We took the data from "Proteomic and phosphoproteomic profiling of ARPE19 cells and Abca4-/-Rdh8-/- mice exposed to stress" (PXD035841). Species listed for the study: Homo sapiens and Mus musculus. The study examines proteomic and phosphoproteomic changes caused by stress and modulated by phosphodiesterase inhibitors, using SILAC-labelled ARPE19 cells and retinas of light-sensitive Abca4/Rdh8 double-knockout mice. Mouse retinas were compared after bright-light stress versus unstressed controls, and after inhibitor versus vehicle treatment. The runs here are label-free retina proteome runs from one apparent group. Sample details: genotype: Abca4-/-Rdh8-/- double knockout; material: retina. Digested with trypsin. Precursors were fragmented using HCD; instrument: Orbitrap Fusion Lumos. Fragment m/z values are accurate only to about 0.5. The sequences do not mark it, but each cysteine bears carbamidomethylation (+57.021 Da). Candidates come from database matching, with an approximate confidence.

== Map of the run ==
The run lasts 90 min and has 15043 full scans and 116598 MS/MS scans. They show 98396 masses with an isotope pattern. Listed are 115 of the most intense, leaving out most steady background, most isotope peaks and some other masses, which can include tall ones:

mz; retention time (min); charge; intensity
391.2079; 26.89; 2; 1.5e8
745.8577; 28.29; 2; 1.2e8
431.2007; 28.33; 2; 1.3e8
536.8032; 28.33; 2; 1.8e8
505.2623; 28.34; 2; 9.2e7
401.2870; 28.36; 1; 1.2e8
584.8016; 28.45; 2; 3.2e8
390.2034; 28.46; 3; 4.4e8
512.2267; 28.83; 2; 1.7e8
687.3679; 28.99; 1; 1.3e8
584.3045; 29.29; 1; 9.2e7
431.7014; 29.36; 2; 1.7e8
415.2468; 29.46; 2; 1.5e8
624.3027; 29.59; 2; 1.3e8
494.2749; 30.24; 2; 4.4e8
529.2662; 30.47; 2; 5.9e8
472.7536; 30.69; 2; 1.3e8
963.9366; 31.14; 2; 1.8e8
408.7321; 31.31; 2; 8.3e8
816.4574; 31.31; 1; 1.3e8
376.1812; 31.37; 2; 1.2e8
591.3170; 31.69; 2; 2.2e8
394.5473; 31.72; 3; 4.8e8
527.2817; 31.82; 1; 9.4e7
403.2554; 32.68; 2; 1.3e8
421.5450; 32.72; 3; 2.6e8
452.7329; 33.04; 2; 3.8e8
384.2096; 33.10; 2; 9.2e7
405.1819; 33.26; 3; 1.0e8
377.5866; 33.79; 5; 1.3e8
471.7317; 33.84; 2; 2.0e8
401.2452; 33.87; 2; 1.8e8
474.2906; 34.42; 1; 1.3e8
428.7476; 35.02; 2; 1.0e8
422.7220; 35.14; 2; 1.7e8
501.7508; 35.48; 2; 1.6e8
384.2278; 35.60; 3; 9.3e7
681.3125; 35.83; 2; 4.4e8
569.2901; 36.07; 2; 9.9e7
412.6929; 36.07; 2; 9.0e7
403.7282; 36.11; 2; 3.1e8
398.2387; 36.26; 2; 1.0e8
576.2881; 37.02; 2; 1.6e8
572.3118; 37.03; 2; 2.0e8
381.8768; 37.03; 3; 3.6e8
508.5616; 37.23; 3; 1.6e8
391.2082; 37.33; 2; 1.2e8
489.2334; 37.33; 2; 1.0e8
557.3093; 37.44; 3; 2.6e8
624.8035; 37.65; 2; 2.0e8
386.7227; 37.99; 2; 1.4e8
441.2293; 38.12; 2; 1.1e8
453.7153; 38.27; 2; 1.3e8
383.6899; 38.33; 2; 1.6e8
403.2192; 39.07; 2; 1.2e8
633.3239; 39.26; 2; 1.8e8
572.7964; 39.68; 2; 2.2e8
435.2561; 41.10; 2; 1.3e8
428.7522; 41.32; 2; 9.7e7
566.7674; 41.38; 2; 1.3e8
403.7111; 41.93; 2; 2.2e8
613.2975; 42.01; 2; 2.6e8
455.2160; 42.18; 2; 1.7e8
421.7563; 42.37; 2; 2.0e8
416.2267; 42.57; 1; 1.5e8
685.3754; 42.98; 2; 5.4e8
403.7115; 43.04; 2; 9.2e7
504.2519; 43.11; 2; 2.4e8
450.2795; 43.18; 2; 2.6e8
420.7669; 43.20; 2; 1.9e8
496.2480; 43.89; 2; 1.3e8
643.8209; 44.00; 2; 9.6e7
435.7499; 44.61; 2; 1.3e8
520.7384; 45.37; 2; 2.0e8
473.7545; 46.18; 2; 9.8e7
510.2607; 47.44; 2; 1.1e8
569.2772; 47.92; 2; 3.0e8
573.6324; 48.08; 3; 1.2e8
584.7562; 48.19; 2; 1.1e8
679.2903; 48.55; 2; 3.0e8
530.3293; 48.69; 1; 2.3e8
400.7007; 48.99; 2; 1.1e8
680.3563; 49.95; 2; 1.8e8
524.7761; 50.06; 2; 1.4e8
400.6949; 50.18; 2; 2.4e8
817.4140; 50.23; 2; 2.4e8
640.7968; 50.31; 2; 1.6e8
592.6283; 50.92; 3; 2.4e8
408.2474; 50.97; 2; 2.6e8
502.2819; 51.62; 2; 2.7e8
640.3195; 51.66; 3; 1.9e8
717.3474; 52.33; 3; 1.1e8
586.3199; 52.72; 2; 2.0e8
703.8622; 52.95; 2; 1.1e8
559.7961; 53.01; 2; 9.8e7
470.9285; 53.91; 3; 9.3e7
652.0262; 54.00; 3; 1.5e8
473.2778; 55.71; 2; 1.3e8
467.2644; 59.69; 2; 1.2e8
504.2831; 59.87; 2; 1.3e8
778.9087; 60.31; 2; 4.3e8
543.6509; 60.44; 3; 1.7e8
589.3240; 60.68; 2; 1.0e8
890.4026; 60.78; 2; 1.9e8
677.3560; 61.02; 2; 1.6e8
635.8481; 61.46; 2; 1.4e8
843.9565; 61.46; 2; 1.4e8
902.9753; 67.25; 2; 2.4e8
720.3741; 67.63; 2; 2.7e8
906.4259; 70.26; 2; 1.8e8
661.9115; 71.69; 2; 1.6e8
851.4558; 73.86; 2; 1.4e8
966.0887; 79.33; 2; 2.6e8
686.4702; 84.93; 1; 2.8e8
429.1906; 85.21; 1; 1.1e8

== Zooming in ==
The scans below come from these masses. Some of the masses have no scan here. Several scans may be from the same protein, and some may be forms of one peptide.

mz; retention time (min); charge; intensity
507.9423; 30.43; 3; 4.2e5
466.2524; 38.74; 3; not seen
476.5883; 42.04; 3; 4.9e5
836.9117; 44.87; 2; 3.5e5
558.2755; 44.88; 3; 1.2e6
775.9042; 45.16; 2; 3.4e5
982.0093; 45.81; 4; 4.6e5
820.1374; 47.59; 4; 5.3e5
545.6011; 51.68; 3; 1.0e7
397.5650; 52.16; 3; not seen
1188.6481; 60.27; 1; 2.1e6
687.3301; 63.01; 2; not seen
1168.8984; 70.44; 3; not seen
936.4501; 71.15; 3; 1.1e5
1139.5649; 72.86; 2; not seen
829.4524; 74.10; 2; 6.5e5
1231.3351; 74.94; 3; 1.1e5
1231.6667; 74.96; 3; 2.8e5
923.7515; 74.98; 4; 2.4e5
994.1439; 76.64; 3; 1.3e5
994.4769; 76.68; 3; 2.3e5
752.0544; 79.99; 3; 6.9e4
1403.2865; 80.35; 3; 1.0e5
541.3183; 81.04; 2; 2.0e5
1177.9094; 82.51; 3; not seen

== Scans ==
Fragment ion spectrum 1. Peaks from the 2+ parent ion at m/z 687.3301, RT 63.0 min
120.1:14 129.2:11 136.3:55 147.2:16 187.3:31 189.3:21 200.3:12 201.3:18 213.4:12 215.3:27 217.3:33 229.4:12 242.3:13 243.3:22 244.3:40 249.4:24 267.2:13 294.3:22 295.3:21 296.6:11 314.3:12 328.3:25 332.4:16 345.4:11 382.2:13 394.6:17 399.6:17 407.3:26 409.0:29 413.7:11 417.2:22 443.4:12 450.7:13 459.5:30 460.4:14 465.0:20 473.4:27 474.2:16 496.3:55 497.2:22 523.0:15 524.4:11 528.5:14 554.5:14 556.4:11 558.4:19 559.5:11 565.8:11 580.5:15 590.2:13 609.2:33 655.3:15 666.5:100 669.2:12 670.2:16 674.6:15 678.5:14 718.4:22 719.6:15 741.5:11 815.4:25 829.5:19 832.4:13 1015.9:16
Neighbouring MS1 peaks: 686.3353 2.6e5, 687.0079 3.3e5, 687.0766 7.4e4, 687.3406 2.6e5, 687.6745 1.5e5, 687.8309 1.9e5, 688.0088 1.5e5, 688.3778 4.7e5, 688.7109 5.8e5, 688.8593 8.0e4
Rank 1: SEDQVCTFLFK
Conf.: highly likely, 90%
From: RING finger protein 113A (Rnf113a2, Q9D7A3)
Interpreted peaks: {"F immonium": 120.1, "y1-H2O": 129.2, "y1": 147.2, "a2": 189.3, "b2": 217.3, "y2": 294.3, "b3-H2O": 314.3, "y5²⁺": 328.3, "y3": 407.3, "b4-NH3": 443.4, "y4": 554.5, "y5": 655.3, "prec-H2O²⁺": 678.5, "y6": 815.4}

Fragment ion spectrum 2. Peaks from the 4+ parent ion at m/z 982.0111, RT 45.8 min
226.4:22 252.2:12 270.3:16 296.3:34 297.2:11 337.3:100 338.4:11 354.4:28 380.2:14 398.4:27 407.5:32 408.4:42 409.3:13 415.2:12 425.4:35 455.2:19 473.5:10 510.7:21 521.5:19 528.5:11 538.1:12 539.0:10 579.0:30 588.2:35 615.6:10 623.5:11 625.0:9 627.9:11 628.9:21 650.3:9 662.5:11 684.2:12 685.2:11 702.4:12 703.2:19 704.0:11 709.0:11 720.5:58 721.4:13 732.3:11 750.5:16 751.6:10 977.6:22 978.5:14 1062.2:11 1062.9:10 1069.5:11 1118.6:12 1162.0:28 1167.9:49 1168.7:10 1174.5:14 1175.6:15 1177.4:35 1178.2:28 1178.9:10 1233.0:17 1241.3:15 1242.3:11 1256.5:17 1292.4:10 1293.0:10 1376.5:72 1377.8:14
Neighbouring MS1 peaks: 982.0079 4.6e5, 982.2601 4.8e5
Rank 1: QPQAPPTPQQTPATQTQGLPTQAQATPQHQQQHLLK at M+1
Conf.: more likely than not, 75%
From: AP2-associated protein kinase 1 (Aak1, Q3UHJ0), if the peptide is right
Interpreted peaks: {"b2": 226.4, "b3-NH3": 337.3, "b3": 354.4, "b4-H2O": 407.5, "b4-NH3": 408.4, "b4-NH3 isotope": 409.3, "b4": 425.4, "y4": 510.7, "b11²⁺": 588.2, "y19³⁺": 709.0, "b7": 720.5, "b7 isotope": 721.4, "y19²⁺": 1062.9, "b11": 1174.5, "y21²⁺": 1177.4, "y22²⁺": 1241.3}

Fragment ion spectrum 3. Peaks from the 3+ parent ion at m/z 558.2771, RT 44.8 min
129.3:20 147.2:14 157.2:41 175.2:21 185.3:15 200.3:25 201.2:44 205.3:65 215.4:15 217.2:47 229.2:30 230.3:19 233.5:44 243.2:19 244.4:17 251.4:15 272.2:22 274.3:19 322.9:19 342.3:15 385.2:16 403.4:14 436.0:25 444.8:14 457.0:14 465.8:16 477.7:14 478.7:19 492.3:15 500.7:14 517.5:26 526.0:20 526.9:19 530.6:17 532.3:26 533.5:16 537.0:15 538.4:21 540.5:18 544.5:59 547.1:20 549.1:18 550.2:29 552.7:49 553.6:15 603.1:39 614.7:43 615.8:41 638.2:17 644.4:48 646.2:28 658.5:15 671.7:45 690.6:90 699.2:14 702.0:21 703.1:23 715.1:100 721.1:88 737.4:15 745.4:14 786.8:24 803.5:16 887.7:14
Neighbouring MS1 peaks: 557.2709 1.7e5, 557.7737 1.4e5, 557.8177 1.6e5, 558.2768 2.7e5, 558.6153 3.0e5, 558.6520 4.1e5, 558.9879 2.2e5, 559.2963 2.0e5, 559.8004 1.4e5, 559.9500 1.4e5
Rank 1: TMVLHCQLSAEEVR
Conf.: almost certain, 99%
From: Phospholipid transfer protein C2CD2L (C2cd2l, Q80X80)
Interpreted peaks: {"y1-H2O": 157.2, "y1": 175.2, "a2": 205.3, "b2": 233.5, "y2": 274.3, "y3": 403.4, "b7²⁺": 436.0, "b8²⁺": 492.3, "y4": 532.3, "prec-H2O³⁺": 552.7, "y5": 603.1, "y10²⁺": 614.7, "y11²⁺": 671.7, "y6": 690.6, "y12²⁺": 721.1, "y13²⁺": 786.8, "y7": 803.5}

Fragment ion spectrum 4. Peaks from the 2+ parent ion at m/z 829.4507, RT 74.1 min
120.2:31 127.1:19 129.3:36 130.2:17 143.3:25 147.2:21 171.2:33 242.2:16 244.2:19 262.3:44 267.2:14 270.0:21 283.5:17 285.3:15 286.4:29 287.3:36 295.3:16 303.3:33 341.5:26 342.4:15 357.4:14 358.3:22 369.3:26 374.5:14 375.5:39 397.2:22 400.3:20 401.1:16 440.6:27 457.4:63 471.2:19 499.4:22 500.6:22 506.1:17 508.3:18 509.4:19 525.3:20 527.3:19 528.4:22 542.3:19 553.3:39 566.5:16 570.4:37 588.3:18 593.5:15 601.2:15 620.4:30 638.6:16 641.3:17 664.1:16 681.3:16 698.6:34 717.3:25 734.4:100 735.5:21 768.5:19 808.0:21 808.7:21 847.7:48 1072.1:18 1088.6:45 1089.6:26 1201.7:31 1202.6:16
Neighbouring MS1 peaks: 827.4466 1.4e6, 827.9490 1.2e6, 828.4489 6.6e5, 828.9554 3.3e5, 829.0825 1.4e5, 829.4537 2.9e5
Rank 1: none found

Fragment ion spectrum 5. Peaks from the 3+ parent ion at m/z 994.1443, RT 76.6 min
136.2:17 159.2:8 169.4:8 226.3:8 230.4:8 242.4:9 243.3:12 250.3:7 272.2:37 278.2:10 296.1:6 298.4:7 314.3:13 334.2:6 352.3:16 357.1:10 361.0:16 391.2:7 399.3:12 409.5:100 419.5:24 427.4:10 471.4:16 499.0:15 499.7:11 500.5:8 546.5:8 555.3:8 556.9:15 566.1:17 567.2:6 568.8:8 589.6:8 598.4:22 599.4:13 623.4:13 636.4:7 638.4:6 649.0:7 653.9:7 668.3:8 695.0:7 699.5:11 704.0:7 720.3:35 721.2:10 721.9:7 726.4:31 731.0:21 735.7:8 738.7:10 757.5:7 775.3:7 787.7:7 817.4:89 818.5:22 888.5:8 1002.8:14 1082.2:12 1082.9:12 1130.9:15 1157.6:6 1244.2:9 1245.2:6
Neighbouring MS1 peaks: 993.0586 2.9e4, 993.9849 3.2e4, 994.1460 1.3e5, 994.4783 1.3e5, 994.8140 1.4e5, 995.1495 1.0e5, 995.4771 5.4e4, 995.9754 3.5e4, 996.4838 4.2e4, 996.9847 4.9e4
Rank 1: VDHFVQWGVDNYNYLQNAPPGFFPR
Conf.: almost certain, 99%
From: MICOS complex subunit Mic26 (Apoo, Q9DCZ4)
Interpreted peaks: {"Y immonium": 136.2, "W immonium": 159.2, "b4²⁺": 250.3, "y2": 272.2, "b3-H2O": 334.2, "b3": 352.3, "y6²⁺": 361.0, "y7²⁺": 409.5, "y3": 419.5, "a4": 471.4, "y10²⁺ or y4": 566.1, "b5": 598.4, "y5": 623.4, "y12-H2O²⁺": 695.0, "y12²⁺": 704.0, "y6": 720.3, "y6 isotope": 721.2, "b12-H2O²⁺": 721.9, "b6": 726.4, "b12²⁺": 731.0, "y7": 817.4, "y7 isotope": 818.5, "y8": 888.5, "b18²⁺": 1082.9, "y10 or b19²⁺": 1130.9}

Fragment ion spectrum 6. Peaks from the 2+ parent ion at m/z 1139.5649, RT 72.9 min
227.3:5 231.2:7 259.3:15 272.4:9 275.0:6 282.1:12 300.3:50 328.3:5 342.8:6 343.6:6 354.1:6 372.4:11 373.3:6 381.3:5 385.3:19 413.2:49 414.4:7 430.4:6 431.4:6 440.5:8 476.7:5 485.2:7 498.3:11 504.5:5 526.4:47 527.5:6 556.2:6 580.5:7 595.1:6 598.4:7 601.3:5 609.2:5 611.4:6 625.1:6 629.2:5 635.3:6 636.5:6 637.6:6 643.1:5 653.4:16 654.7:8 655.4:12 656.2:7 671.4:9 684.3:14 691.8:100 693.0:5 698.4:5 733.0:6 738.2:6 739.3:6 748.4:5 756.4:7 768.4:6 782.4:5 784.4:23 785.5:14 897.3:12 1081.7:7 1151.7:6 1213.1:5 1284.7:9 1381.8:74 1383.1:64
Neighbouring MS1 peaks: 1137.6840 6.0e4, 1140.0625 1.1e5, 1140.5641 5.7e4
Rank 1: EELPSDLLPPTSSPMPSPMPR
Conf.: highly likely, 90%
From: Microtubule-associated protein (Map4, E9PZ43)
Interpreted peaks: {"a2": 231.2, "b2": 259.3, "y2": 272.4, "b3": 372.4, "y3-H2O": 385.3, "b5": 556.2, "y12²⁺": 643.1, "b6-H2O": 653.4, "b6": 671.4, "y6": 684.3, "y13²⁺": 691.8, "a7": 756.4, "b7": 784.4, "b7 isotope": 785.5, "y12": 1284.7, "y13": 1381.8}

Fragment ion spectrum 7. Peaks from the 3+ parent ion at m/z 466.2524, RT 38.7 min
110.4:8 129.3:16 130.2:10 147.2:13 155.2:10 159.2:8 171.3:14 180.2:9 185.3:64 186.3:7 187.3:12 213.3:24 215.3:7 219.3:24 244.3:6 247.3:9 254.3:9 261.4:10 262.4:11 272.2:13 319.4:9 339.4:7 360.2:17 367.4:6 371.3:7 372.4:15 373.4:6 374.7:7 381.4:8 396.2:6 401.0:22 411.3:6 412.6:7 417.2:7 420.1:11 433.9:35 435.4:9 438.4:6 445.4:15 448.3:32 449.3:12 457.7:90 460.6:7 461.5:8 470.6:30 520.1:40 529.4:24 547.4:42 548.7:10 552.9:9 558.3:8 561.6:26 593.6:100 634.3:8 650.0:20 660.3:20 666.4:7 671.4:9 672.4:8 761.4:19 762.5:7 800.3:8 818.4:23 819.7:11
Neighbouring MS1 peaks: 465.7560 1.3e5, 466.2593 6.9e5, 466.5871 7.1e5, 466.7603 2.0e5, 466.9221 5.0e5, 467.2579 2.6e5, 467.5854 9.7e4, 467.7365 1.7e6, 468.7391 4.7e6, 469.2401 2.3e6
Rank 1: QLQLLENQGPEK
Conf.: highly likely, 95%
From: Msx2-interacting protein (Spen, Q62504)
Interpreted peaks: {"y1": 147.2, "y3²⁺": 187.3, "b7-H2O²⁺": 411.3, "y8²⁺": 457.7, "y5": 558.3, "b10²⁺": 561.6}

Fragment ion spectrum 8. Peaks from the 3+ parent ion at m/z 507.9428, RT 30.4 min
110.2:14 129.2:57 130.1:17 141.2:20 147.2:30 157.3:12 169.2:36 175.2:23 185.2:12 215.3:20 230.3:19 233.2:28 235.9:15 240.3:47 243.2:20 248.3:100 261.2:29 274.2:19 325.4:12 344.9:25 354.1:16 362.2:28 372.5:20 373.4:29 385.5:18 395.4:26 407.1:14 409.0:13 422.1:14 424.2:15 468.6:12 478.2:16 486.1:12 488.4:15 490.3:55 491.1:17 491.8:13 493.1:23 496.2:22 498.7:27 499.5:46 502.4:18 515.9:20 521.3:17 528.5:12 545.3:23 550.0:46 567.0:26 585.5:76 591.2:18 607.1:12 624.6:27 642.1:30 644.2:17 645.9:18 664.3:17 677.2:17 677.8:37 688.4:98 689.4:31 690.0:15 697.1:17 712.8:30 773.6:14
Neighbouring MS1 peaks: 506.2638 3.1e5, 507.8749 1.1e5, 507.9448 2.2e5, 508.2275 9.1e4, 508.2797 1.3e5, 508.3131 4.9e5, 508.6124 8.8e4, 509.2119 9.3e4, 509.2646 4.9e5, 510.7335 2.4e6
Rank 1: PAALAGGPAKPGGTGGSR
Conf.: almost certain, 99%
From: Cullin-4A (Cul4a, Q3TCH7)
Interpreted peaks: {"a2": 141.2, "b2": 169.2, "y1": 175.2, "b3": 240.3, "y8²⁺ or b9-H2O²⁺": 344.9, "b9²⁺": 354.1, "y9²⁺ or b10-H2O²⁺": 409.0, "y11²⁺": 493.1, "y13²⁺": 550.0, "y14²⁺": 585.5, "y7": 591.2, "y15²⁺": 642.1, "y16²⁺": 677.8, "y8": 688.4, "y8 isotope": 689.4}

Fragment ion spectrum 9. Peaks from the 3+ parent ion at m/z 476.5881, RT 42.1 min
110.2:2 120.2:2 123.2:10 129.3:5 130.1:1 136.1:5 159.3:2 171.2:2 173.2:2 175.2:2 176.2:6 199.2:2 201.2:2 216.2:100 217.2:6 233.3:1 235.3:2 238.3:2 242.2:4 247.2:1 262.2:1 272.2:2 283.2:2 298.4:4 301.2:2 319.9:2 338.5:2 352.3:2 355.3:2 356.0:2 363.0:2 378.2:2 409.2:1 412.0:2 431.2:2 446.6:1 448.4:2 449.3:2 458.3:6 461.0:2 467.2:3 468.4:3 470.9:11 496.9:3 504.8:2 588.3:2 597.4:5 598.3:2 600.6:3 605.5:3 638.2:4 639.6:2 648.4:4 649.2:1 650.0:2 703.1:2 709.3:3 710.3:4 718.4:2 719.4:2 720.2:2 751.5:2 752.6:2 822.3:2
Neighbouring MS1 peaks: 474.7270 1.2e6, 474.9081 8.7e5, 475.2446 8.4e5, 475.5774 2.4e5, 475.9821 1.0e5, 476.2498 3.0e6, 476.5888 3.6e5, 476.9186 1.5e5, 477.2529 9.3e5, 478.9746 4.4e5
Rank 1: KVDYVLAYHYR at M+1
Conf.: almost certain, 99%
From: Anoctamin-2 (Ano2, Q8CFW1)
Interpreted peaks: {"H immonium": 110.2, "Y immonium": 136.1, "y9²⁺": 600.6, "b5": 605.5, "y4": 638.2, "y10²⁺": 650.0, "y5": 709.3}

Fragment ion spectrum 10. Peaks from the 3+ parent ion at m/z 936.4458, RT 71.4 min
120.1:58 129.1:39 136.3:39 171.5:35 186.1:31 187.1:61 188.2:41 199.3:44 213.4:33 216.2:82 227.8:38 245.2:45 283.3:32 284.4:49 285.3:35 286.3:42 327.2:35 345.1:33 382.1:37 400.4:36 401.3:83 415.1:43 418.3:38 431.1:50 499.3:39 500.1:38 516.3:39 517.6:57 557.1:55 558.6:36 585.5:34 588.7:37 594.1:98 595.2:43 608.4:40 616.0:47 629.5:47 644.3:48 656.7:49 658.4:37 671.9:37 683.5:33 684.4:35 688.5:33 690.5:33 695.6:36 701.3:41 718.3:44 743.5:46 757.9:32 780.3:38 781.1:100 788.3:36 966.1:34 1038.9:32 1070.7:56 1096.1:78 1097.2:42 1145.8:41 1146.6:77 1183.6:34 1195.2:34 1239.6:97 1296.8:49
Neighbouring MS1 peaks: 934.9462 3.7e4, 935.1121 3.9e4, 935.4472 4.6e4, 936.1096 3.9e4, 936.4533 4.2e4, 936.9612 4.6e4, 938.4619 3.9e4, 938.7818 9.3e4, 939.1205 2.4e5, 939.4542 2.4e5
Rank 1: NTDSVVIFSGEGSDELTQGYIYFHK at M+1
Conf.: highly likely, 90%
From: Asparagine synthetase [glutamine-hydrolyzing] (Asns, Q61024)
Interpreted peaks: {"F immonium": 120.1, "y1-H2O": 129.1, "Y immonium": 136.3, "b2 or y3²⁺": 216.2, "y2": 284.4, "y3": 431.1, "y4": 594.1, "y4 isotope": 595.2, "y17²⁺": 966.1, "y19²⁺": 1096.1, "y20²⁺": 1145.8, "y21²⁺": 1195.2}

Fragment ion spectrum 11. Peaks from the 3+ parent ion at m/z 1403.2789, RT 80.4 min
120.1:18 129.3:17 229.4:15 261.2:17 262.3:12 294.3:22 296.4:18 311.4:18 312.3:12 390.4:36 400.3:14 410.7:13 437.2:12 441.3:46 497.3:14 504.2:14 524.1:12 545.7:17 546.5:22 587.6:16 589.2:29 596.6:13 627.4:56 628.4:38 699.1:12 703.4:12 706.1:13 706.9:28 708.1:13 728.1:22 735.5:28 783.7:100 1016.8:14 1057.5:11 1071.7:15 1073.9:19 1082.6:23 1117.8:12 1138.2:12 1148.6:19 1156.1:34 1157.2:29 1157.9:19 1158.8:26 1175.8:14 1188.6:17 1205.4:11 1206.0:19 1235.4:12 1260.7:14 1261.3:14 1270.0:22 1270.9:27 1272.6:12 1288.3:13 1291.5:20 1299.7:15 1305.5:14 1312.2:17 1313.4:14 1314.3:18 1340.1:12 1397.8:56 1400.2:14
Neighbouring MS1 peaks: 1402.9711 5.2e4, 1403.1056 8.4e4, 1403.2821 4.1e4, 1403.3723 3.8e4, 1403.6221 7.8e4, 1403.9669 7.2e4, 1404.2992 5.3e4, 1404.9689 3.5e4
Rank 1: unidentified

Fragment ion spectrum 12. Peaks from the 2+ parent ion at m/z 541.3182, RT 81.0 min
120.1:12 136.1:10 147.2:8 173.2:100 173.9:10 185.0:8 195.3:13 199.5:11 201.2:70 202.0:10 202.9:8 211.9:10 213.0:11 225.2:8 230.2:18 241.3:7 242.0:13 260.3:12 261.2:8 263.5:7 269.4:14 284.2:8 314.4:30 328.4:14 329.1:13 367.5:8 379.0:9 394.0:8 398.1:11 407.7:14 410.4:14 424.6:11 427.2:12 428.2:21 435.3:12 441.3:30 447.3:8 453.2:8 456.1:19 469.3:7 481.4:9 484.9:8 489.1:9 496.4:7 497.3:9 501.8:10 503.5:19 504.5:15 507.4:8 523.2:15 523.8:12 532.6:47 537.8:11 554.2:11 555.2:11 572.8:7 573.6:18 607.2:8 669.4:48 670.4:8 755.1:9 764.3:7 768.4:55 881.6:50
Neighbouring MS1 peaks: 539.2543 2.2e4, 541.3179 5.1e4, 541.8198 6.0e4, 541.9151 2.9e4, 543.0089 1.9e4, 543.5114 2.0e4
Rank 1: SLLVDFFLK
Conf.: almost certain, 99%
From: Anoctamin-2 (Ano2, Q8CFW1)
Interpreted peaks: {"F immonium": 120.1, "y1": 147.2, "a2": 173.2, "b2": 201.2, "y2": 260.3, "b3": 314.4, "y7²⁺": 441.3, "prec-H2O²⁺": 532.6, "y5": 669.4, "y5 isotope": 670.4, "y6": 768.4, "y7": 881.6}

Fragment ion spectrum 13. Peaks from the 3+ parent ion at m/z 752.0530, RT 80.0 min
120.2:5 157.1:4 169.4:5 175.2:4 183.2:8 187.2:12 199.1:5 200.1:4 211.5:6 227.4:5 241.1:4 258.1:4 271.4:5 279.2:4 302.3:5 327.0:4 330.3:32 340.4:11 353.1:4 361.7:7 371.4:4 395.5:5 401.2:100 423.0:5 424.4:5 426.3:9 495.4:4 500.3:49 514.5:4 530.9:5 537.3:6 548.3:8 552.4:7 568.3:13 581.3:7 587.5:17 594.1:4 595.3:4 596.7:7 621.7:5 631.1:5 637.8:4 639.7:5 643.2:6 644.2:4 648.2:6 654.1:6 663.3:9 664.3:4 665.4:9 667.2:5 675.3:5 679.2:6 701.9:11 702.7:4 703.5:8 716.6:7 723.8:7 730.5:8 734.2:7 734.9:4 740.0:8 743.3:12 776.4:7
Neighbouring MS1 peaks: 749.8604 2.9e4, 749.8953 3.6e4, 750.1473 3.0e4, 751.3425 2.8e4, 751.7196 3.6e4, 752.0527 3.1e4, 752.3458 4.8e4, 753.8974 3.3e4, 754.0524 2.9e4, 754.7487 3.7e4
Rank 1: QAAPALLGEPLEGTELDEMLR at M+1
Conf.: almost certain, 99%
From: Calcium-binding protein 4 (Cabp4, Q8VHC5)
Interpreted peaks: {"y1-H2O": 157.1, "y1": 175.2, "y3-H2O": 401.2, "b9²⁺": 426.3, "y4": 548.3, "b6": 552.4, "y10²⁺": 596.7, "y5": 663.3, "y5 isotope": 664.3, "b7": 665.4, "y12²⁺": 701.9, "y6": 776.4}

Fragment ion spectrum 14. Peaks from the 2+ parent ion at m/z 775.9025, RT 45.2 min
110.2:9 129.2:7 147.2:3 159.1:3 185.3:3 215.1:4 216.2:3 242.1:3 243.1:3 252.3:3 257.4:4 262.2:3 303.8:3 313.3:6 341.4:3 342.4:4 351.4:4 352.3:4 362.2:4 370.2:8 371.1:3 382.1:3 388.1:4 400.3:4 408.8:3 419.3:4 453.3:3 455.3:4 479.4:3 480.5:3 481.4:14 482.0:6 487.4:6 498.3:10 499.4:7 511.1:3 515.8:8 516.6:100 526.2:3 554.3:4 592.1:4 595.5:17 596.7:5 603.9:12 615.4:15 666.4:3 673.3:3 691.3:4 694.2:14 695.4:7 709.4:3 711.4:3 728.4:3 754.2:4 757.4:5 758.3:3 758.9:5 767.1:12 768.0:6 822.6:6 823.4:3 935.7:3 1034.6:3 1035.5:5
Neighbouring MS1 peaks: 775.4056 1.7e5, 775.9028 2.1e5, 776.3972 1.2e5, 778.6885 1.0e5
Rank 1: [+43.0058]-ATEHNVQLVPGSQK
Conf.: highly likely, 85%
From: Calcium-binding protein 4 (Cabp4, Q8VHC5)
Interpreted peaks: {"H immonium": 110.2, "y1": 147.2, "y3": 362.2, "y4": 419.3, "y5-H2O": 498.3, "y11²⁺": 603.9, "y6": 615.4, "b6": 695.4, "y7-NH3": 711.4, "y7": 728.4, "prec-H2O²⁺": 767.1, "b7": 823.4, "b9": 1035.5}

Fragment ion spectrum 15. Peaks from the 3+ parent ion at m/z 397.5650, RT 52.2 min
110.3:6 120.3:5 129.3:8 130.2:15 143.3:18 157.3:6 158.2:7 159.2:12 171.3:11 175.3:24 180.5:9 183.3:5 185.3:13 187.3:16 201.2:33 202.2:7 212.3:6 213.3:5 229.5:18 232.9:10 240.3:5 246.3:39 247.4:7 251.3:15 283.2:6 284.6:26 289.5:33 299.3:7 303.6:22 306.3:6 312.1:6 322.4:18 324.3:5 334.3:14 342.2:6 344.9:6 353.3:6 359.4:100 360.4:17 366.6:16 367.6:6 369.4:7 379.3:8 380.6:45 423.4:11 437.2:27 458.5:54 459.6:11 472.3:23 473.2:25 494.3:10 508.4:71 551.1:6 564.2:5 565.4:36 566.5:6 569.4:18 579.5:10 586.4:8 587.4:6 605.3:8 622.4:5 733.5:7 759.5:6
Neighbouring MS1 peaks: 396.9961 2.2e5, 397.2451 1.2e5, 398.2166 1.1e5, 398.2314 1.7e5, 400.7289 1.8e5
Rank 1: IHAPWQVLAR
Conf.: almost certain, 99%
From: Anoctamin-2 (Ano2, Q8CFW1)
Interpreted peaks: {"H immonium": 110.3, "y1-H2O": 157.3, "W immonium": 159.2, "y1": 175.3, "y3²⁺": 180.5, "y2": 246.3, "b2": 251.3, "b5²⁺": 303.6, "b3": 322.4, "y3": 359.4, "y3 isotope": 360.4, "y4": 458.5, "y4 isotope": 459.6, "b5": 605.3, "b6": 733.5}

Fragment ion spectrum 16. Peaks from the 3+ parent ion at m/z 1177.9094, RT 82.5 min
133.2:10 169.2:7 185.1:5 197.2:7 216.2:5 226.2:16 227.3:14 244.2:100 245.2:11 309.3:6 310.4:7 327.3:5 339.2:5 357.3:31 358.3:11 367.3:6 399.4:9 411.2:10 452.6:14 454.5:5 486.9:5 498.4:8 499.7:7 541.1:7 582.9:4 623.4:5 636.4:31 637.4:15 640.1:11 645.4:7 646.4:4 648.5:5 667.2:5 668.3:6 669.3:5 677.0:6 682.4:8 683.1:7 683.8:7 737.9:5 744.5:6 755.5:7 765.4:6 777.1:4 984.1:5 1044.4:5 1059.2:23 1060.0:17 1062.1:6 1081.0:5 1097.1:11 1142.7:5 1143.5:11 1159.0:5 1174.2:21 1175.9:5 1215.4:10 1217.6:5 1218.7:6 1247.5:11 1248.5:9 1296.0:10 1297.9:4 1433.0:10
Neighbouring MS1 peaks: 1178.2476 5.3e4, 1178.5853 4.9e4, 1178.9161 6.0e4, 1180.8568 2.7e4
Rank 1: DQIPSPGLMVFPKPQ[+0.9840]TALEYTFSMSEPQTYK
Conf.: about even, 60%
Also possible: DQIPSPGLMVFPKPQTALEYTFSMSEPQ[+0.9840]TYK (less likely, 10%); DQIPSPGLMVFPKPQTALEYTFSMSEPQTYK at M+1 (less likely, 5%)
From: Sodium/potassium-transporting ATPase subunit beta-3 (Atp1b3, P97370), if the peptide is right
Interpreted peaks, taking the likeliest candidate: {"a2": 216.2, "b2-H2O": 226.2, "b2": 244.2, "y2": 310.4, "b3-H2O": 339.2, "b3": 357.3, "y3": 411.2, "b5": 541.1, "y5": 636.4, "y5 isotope": 637.4, "y6": 765.4, "y28³⁺": 1059.2, "y29³⁺": 1097.1, "y20²⁺": 1174.2, "y10": 1217.6, "y21²⁺": 1247.5}

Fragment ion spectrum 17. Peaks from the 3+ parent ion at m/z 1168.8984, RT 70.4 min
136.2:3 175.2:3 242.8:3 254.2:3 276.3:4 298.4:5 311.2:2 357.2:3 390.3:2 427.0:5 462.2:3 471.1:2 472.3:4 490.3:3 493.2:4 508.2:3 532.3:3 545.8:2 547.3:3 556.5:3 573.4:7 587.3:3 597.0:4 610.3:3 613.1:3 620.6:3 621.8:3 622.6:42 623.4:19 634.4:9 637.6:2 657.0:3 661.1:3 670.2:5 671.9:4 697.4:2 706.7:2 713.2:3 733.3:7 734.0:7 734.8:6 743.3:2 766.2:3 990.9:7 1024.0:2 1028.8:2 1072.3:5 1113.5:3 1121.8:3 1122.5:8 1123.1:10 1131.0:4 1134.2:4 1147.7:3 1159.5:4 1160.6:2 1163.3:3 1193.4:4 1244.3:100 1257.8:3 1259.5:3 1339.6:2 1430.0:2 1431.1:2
Rank 1: TSYREEEPAEFQIDDTYSVPGVGTVVSGTTLR at M+1
Conf.: more likely than not, 75%
From: GTP-binding protein 1 (Gtpbp1, O08582), if the peptide is right
Interpreted peaks: {"Y immonium": 136.2, "y1": 175.2, "y4-H2O": 472.3, "b4": 508.2, "y5": 547.3, "y13²⁺": 622.6, "y6": 634.4, "b6": 766.2, "b19²⁺": 1131.0, "b22²⁺": 1257.8, "b11": 1339.6, "y15": 1430.0, "y15 isotope": 1431.1}

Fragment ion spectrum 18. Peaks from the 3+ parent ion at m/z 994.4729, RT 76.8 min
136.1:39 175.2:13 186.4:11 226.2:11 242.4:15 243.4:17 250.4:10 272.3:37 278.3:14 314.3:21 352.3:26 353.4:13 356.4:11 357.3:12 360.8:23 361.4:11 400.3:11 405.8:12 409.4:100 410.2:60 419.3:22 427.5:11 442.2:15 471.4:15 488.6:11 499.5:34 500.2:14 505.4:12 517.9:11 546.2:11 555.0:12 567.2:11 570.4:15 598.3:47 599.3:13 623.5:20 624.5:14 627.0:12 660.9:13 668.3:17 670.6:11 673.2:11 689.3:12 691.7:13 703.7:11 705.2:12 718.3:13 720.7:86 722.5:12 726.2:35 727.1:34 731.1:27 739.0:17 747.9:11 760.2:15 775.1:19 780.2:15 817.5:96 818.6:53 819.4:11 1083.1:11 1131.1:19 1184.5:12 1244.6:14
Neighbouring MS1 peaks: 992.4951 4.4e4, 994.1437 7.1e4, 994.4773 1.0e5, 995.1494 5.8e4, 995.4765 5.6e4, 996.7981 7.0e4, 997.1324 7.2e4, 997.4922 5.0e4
Rank 1: VDHFVQWGVDNYNYLQ[+0.9840]NAPPGFFPR
Conf.: less likely, 25%
Also possible: VDHFVQ[+0.9840]WGVDNYNYLQNAPPGFFPR (less likely, 20%); VDHFVQWGVDNYNYLQN[+0.9840]APPGFFPR (less likely, 15%); VDHFVQWGVDNYN[+0.9840]YLQNAPPGFFPR (less likely, 15%)
From: MICOS complex subunit Mic26 (Apoo, Q9DCZ4), if the peptide is right
Interpreted peaks, taking the likeliest candidate: {"Y immonium": 136.1, "y1": 175.2, "b4²⁺": 250.4, "y2": 272.3, "b3": 352.3, "y6²⁺": 360.8, "y7²⁺": 409.4, "y3": 419.3, "b4": 499.5, "b5": 598.3, "b5 isotope": 599.3, "y5": 623.5, "y6": 720.7, "b6": 726.2, "b12²⁺": 731.1, "y7": 817.5, "y7 isotope": 818.6, "b18²⁺": 1083.1, "y11": 1244.6}

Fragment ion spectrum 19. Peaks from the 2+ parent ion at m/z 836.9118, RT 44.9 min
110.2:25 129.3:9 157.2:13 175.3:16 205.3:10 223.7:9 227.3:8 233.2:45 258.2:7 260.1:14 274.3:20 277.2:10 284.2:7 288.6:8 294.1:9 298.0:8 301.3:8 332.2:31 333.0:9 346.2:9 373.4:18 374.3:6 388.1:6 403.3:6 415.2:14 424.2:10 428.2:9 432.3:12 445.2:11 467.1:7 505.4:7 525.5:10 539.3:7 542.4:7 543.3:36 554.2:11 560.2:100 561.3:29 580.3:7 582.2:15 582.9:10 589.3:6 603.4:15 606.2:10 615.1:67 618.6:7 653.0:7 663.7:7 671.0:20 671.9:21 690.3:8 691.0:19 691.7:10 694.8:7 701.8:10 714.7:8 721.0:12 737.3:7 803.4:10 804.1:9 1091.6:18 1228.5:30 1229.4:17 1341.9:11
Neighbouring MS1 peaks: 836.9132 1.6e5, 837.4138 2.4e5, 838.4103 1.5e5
The same neutral mass as scan 3, at another charge and at about the same time. The peaks in common include that scan's y1, y2, y3, y5, y6, y7, y10²⁺ and y12²⁺.
Rank 1: TMVLHCQLSAEEVR
Conf.: almost certain, 99%
From: Phospholipid transfer protein C2CD2L (C2cd2l, Q80X80)
Interpreted peaks: {"H immonium": 110.2, "y1-H2O": 157.2, "y1": 175.3, "a2": 205.3, "b2": 233.2, "y2": 274.3, "b3": 332.2, "y3": 403.3, "b4": 445.2, "b5": 582.2, "y5": 603.4, "y10²⁺": 615.1, "y6": 690.3, "y12²⁺": 721.0, "y7": 803.4, "y9": 1091.6, "y10": 1228.5, "y10 isotope": 1229.4, "y11": 1341.9}

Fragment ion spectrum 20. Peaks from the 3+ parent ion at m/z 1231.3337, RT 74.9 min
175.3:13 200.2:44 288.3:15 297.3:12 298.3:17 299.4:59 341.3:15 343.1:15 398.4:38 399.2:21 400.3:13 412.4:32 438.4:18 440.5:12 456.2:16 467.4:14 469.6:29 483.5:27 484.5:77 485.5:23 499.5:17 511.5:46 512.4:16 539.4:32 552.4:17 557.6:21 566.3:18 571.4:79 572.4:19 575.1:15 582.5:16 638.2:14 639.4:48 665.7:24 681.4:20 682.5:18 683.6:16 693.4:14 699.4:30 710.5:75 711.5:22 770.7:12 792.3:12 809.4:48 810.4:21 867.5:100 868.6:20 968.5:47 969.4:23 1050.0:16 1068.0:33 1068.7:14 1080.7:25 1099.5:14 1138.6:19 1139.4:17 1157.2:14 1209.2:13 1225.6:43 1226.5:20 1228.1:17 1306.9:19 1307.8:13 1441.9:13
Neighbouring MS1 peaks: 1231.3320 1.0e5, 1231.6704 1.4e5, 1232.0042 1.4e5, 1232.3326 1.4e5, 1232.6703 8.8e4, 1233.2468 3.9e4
Rank 1: AQVVLQAVTAVQTANTPLSGTTVSESAVTPAQSPVLR
Conf.: almost certain, 99%
From: Polypyrimidine tract-binding protein 2 (Ptbp2, Q91Z31)
Interpreted peaks: {"y1": 175.3, "b2": 200.2, "y2": 288.3, "b3": 299.4, "b4": 398.4, "y4-NH3": 467.4, "y4": 484.5, "y4 isotope": 485.5, "b5": 511.5, "b5 isotope": 512.4, "y5": 571.4, "y5 isotope": 572.4, "b6": 639.4, "y6-H2O": 681.4, "b7-NH3": 693.4, "y6": 699.4, "b7": 710.5, "b7 isotope": 711.5, "y7": 770.7, "b8": 809.4, "b8 isotope": 810.4, "y8": 867.5, "y8 isotope": 868.6, "y9": 968.5, "y9 isotope": 969.4, "b22-H2O²⁺ or y10": 1068.0, "b11": 1080.7, "y22²⁺": 1099.5, "y11": 1138.6, "y11 isotope": 1139.4, "y26²⁺": 1306.9, "y14": 1441.9}

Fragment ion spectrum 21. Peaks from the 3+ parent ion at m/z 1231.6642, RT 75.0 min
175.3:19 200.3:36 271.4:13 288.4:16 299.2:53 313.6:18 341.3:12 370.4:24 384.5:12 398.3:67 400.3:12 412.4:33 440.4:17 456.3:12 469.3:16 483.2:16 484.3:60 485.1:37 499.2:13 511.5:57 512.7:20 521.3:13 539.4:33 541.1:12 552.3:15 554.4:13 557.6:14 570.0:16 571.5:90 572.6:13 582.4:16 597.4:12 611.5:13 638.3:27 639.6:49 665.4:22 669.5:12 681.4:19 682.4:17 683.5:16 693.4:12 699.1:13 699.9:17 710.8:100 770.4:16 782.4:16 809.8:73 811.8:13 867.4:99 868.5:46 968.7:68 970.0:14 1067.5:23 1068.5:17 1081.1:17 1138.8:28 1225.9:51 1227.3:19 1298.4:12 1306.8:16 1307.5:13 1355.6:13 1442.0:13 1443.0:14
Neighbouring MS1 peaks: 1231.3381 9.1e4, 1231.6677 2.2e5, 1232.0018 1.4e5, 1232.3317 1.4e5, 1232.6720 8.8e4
Rank 1: AQVVLQAVTAVQTANTPLSGTTVSESAVTPAQSPVLR at M+1
Conf.: about even, 50%
Also possible: AQVVLQAVTAVQTAN[+0.9840]TPLSGTTVSESAVTPAQSPVLR (less likely, 20%); AQVVLQAVTAVQ[+0.9840]TANTPLSGTTVSESAVTPAQSPVLR (less likely, 15%)
From: Polypyrimidine tract-binding protein 2 (Ptbp2, Q91Z31)
Interpreted peaks, taking the likeliest candidate: {"y1": 175.3, "b2": 200.3, "a3 or y2-NH3": 271.4, "y2": 288.4, "b3": 299.2, "y3-NH3 or a4": 370.4, "b4": 398.3, "y4": 484.3, "b5": 511.5, "b5 isotope": 512.7, "b11²⁺": 541.1, "y11²⁺": 570.0, "y5": 571.5, "y5 isotope": 572.6, "a6": 611.5, "b6": 639.6, "b8": 809.8, "y9": 968.7, "y11": 1138.8, "y12": 1225.9, "y26²⁺": 1306.8, "y14": 1442.0}

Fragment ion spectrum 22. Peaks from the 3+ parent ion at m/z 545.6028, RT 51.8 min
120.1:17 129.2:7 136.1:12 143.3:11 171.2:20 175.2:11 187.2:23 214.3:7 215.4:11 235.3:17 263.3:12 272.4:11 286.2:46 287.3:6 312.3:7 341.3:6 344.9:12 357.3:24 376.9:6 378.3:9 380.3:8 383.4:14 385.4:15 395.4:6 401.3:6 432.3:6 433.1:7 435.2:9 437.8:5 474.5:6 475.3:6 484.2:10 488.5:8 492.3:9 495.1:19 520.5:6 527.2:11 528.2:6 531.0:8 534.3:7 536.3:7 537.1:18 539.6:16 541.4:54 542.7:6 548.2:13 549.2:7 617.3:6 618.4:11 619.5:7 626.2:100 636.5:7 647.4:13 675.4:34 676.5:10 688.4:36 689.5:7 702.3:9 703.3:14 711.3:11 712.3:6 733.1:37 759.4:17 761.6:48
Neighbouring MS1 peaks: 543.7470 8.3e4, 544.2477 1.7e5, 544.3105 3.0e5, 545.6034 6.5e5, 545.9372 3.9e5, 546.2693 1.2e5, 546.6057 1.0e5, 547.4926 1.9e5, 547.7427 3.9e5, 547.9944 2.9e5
Rank 1: LGDVYVNDAFGTAHR
Conf.: almost certain, 99%
From: Phosphoglycerate kinase 1 (Pgk1, P09411) (or a close relative)
Interpreted peaks: {"F immonium": 120.1, "Y immonium": 136.1, "a2": 143.3, "b2": 171.2, "y1": 175.2, "b3": 286.2, "y2": 312.3, "y6²⁺": 344.9, "y7²⁺": 380.3, "y3": 383.4, "b4": 385.4, "y8²⁺": 437.8, "b9²⁺": 474.5, "y4": 484.2, "y9²⁺": 495.1, "y5": 541.4, "b5 or b10²⁺": 548.2, "y11²⁺": 626.2, "b6": 647.4, "y12²⁺": 675.4, "y6": 688.4, "y6 isotope": 689.5, "y13²⁺": 733.1, "y7": 759.4, "y14²⁺": 761.6}

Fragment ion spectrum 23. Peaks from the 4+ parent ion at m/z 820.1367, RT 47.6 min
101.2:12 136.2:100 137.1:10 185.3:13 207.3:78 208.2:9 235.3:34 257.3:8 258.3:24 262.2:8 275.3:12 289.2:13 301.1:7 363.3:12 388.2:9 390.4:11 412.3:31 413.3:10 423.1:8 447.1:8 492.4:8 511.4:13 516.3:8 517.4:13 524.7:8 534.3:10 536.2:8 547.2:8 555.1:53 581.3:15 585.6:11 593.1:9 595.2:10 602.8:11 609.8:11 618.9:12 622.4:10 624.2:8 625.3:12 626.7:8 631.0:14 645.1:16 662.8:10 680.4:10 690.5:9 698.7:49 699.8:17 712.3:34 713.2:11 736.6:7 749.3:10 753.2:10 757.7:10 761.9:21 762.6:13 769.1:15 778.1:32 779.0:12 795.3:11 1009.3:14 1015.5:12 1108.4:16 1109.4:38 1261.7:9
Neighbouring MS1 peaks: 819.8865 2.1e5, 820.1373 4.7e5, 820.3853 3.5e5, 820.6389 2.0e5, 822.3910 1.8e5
Rank 1: AYQETSGHLESGYVISGTCQPSEGNLVHQK at M+1
Conf.: highly likely, 90%
From: Microtubule-associated protein (Map4, E9PZ43)
Interpreted peaks: {"Y immonium": 136.2, "a2": 207.3, "b2": 235.3, "y2-H2O": 257.3, "y2": 275.3, "b3": 363.3, "y3": 412.3, "y3 isotope": 413.3, "b4": 492.4, "y4": 511.4, "y10²⁺": 555.1, "y11²⁺ or y17³⁺": 618.9, "b12²⁺": 631.0, "b6": 680.4, "b13²⁺": 712.3, "b14²⁺": 761.9, "y14²⁺": 778.1, "y18²⁺": 1009.3}

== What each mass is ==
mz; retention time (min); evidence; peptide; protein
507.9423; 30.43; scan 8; PAALAGGPAKPGGTGGSR; Cul4a
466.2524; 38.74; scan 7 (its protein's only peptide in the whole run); QLQLLENQGPEK; Spen (rests on one peptide)
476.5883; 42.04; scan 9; KVDYVLAYHYR at M+1; Ano2
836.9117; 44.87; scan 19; TMVLHCQLSAEEVR; C2cd2l
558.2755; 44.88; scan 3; TMVLHCQLSAEEVR; C2cd2l
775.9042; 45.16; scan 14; [+43.0058]-ATEHNVQLVPGSQK; Cabp4
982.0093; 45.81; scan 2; QPQAPPTPQQTPATQTQGLPTQAQATPQHQQQHLLK at M+1 (uncertain); Aak1, if the peptide is right
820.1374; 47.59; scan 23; AYQETSGHLESGYVISGTCQPSEGNLVHQK at M+1; Map4
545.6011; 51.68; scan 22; LGDVYVNDAFGTAHR; Pgk1 (or a close relative)
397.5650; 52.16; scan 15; IHAPWQVLAR; Ano2
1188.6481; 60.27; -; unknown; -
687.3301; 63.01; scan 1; SEDQVCTFLFK; Rnf113a2
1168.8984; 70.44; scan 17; TSYREEEPAEFQIDDTYSVPGVGTVVSGTTLR at M+1 (uncertain); Gtpbp1, if the peptide is right
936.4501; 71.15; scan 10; NTDSVVIFSGEGSDELTQGYIYFHK at M+1; Asns
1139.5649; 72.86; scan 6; EELPSDLLPPTSSPMPSPMPR; Map4
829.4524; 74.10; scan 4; unknown; -
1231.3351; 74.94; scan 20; AQVVLQAVTAVQTANTPLSGTTVSESAVTPAQSPVLR; Ptbp2
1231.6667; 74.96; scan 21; AQVVLQAVTAVQTANTPLSGTTVSESAVTPAQSPVLR at M+1 (modification uncertain); Ptbp2
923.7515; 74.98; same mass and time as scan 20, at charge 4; AQVVLQAVTAVQTANTPLSGTTVSESAVTPAQSPVLR; Ptbp2
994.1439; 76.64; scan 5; VDHFVQWGVDNYNYLQNAPPGFFPR; Apoo
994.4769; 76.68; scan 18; VDHFVQWGVDNYNYLQ[+0.9840]NAPPGFFPR (only a guess); Apoo, if the peptide is right
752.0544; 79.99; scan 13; QAAPALLGEPLEGTELDEMLR at M+1; Cabp4
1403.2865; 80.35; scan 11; unknown; -
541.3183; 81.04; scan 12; SLLVDFFLK; Ano2
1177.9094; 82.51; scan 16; DQIPSPGLMVFPKPQ[+0.9840]TALEYTFSMSEPQTYK (uncertain); Atp1b3, if the peptide is right

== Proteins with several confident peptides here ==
- Scans 6 and 23: 2 peptides of Microtubule-associated protein (Map4, E9PZ43). These scans cover residues 100-129 and 322-342 of its 933 residues.
- Scans 9, 12 and 15: 3 peptides of Anoctamin-2 (Ano2, Q8CFW1). These scans cover residues 98-108, 189-198 and 942-950 of its 1002 residues.
- Scans 13 and 14: 2 peptides of Calcium-binding protein 4 (Cabp4, Q8VHC5). These scans cover residues 2-15 and 229-249 of its 271 residues.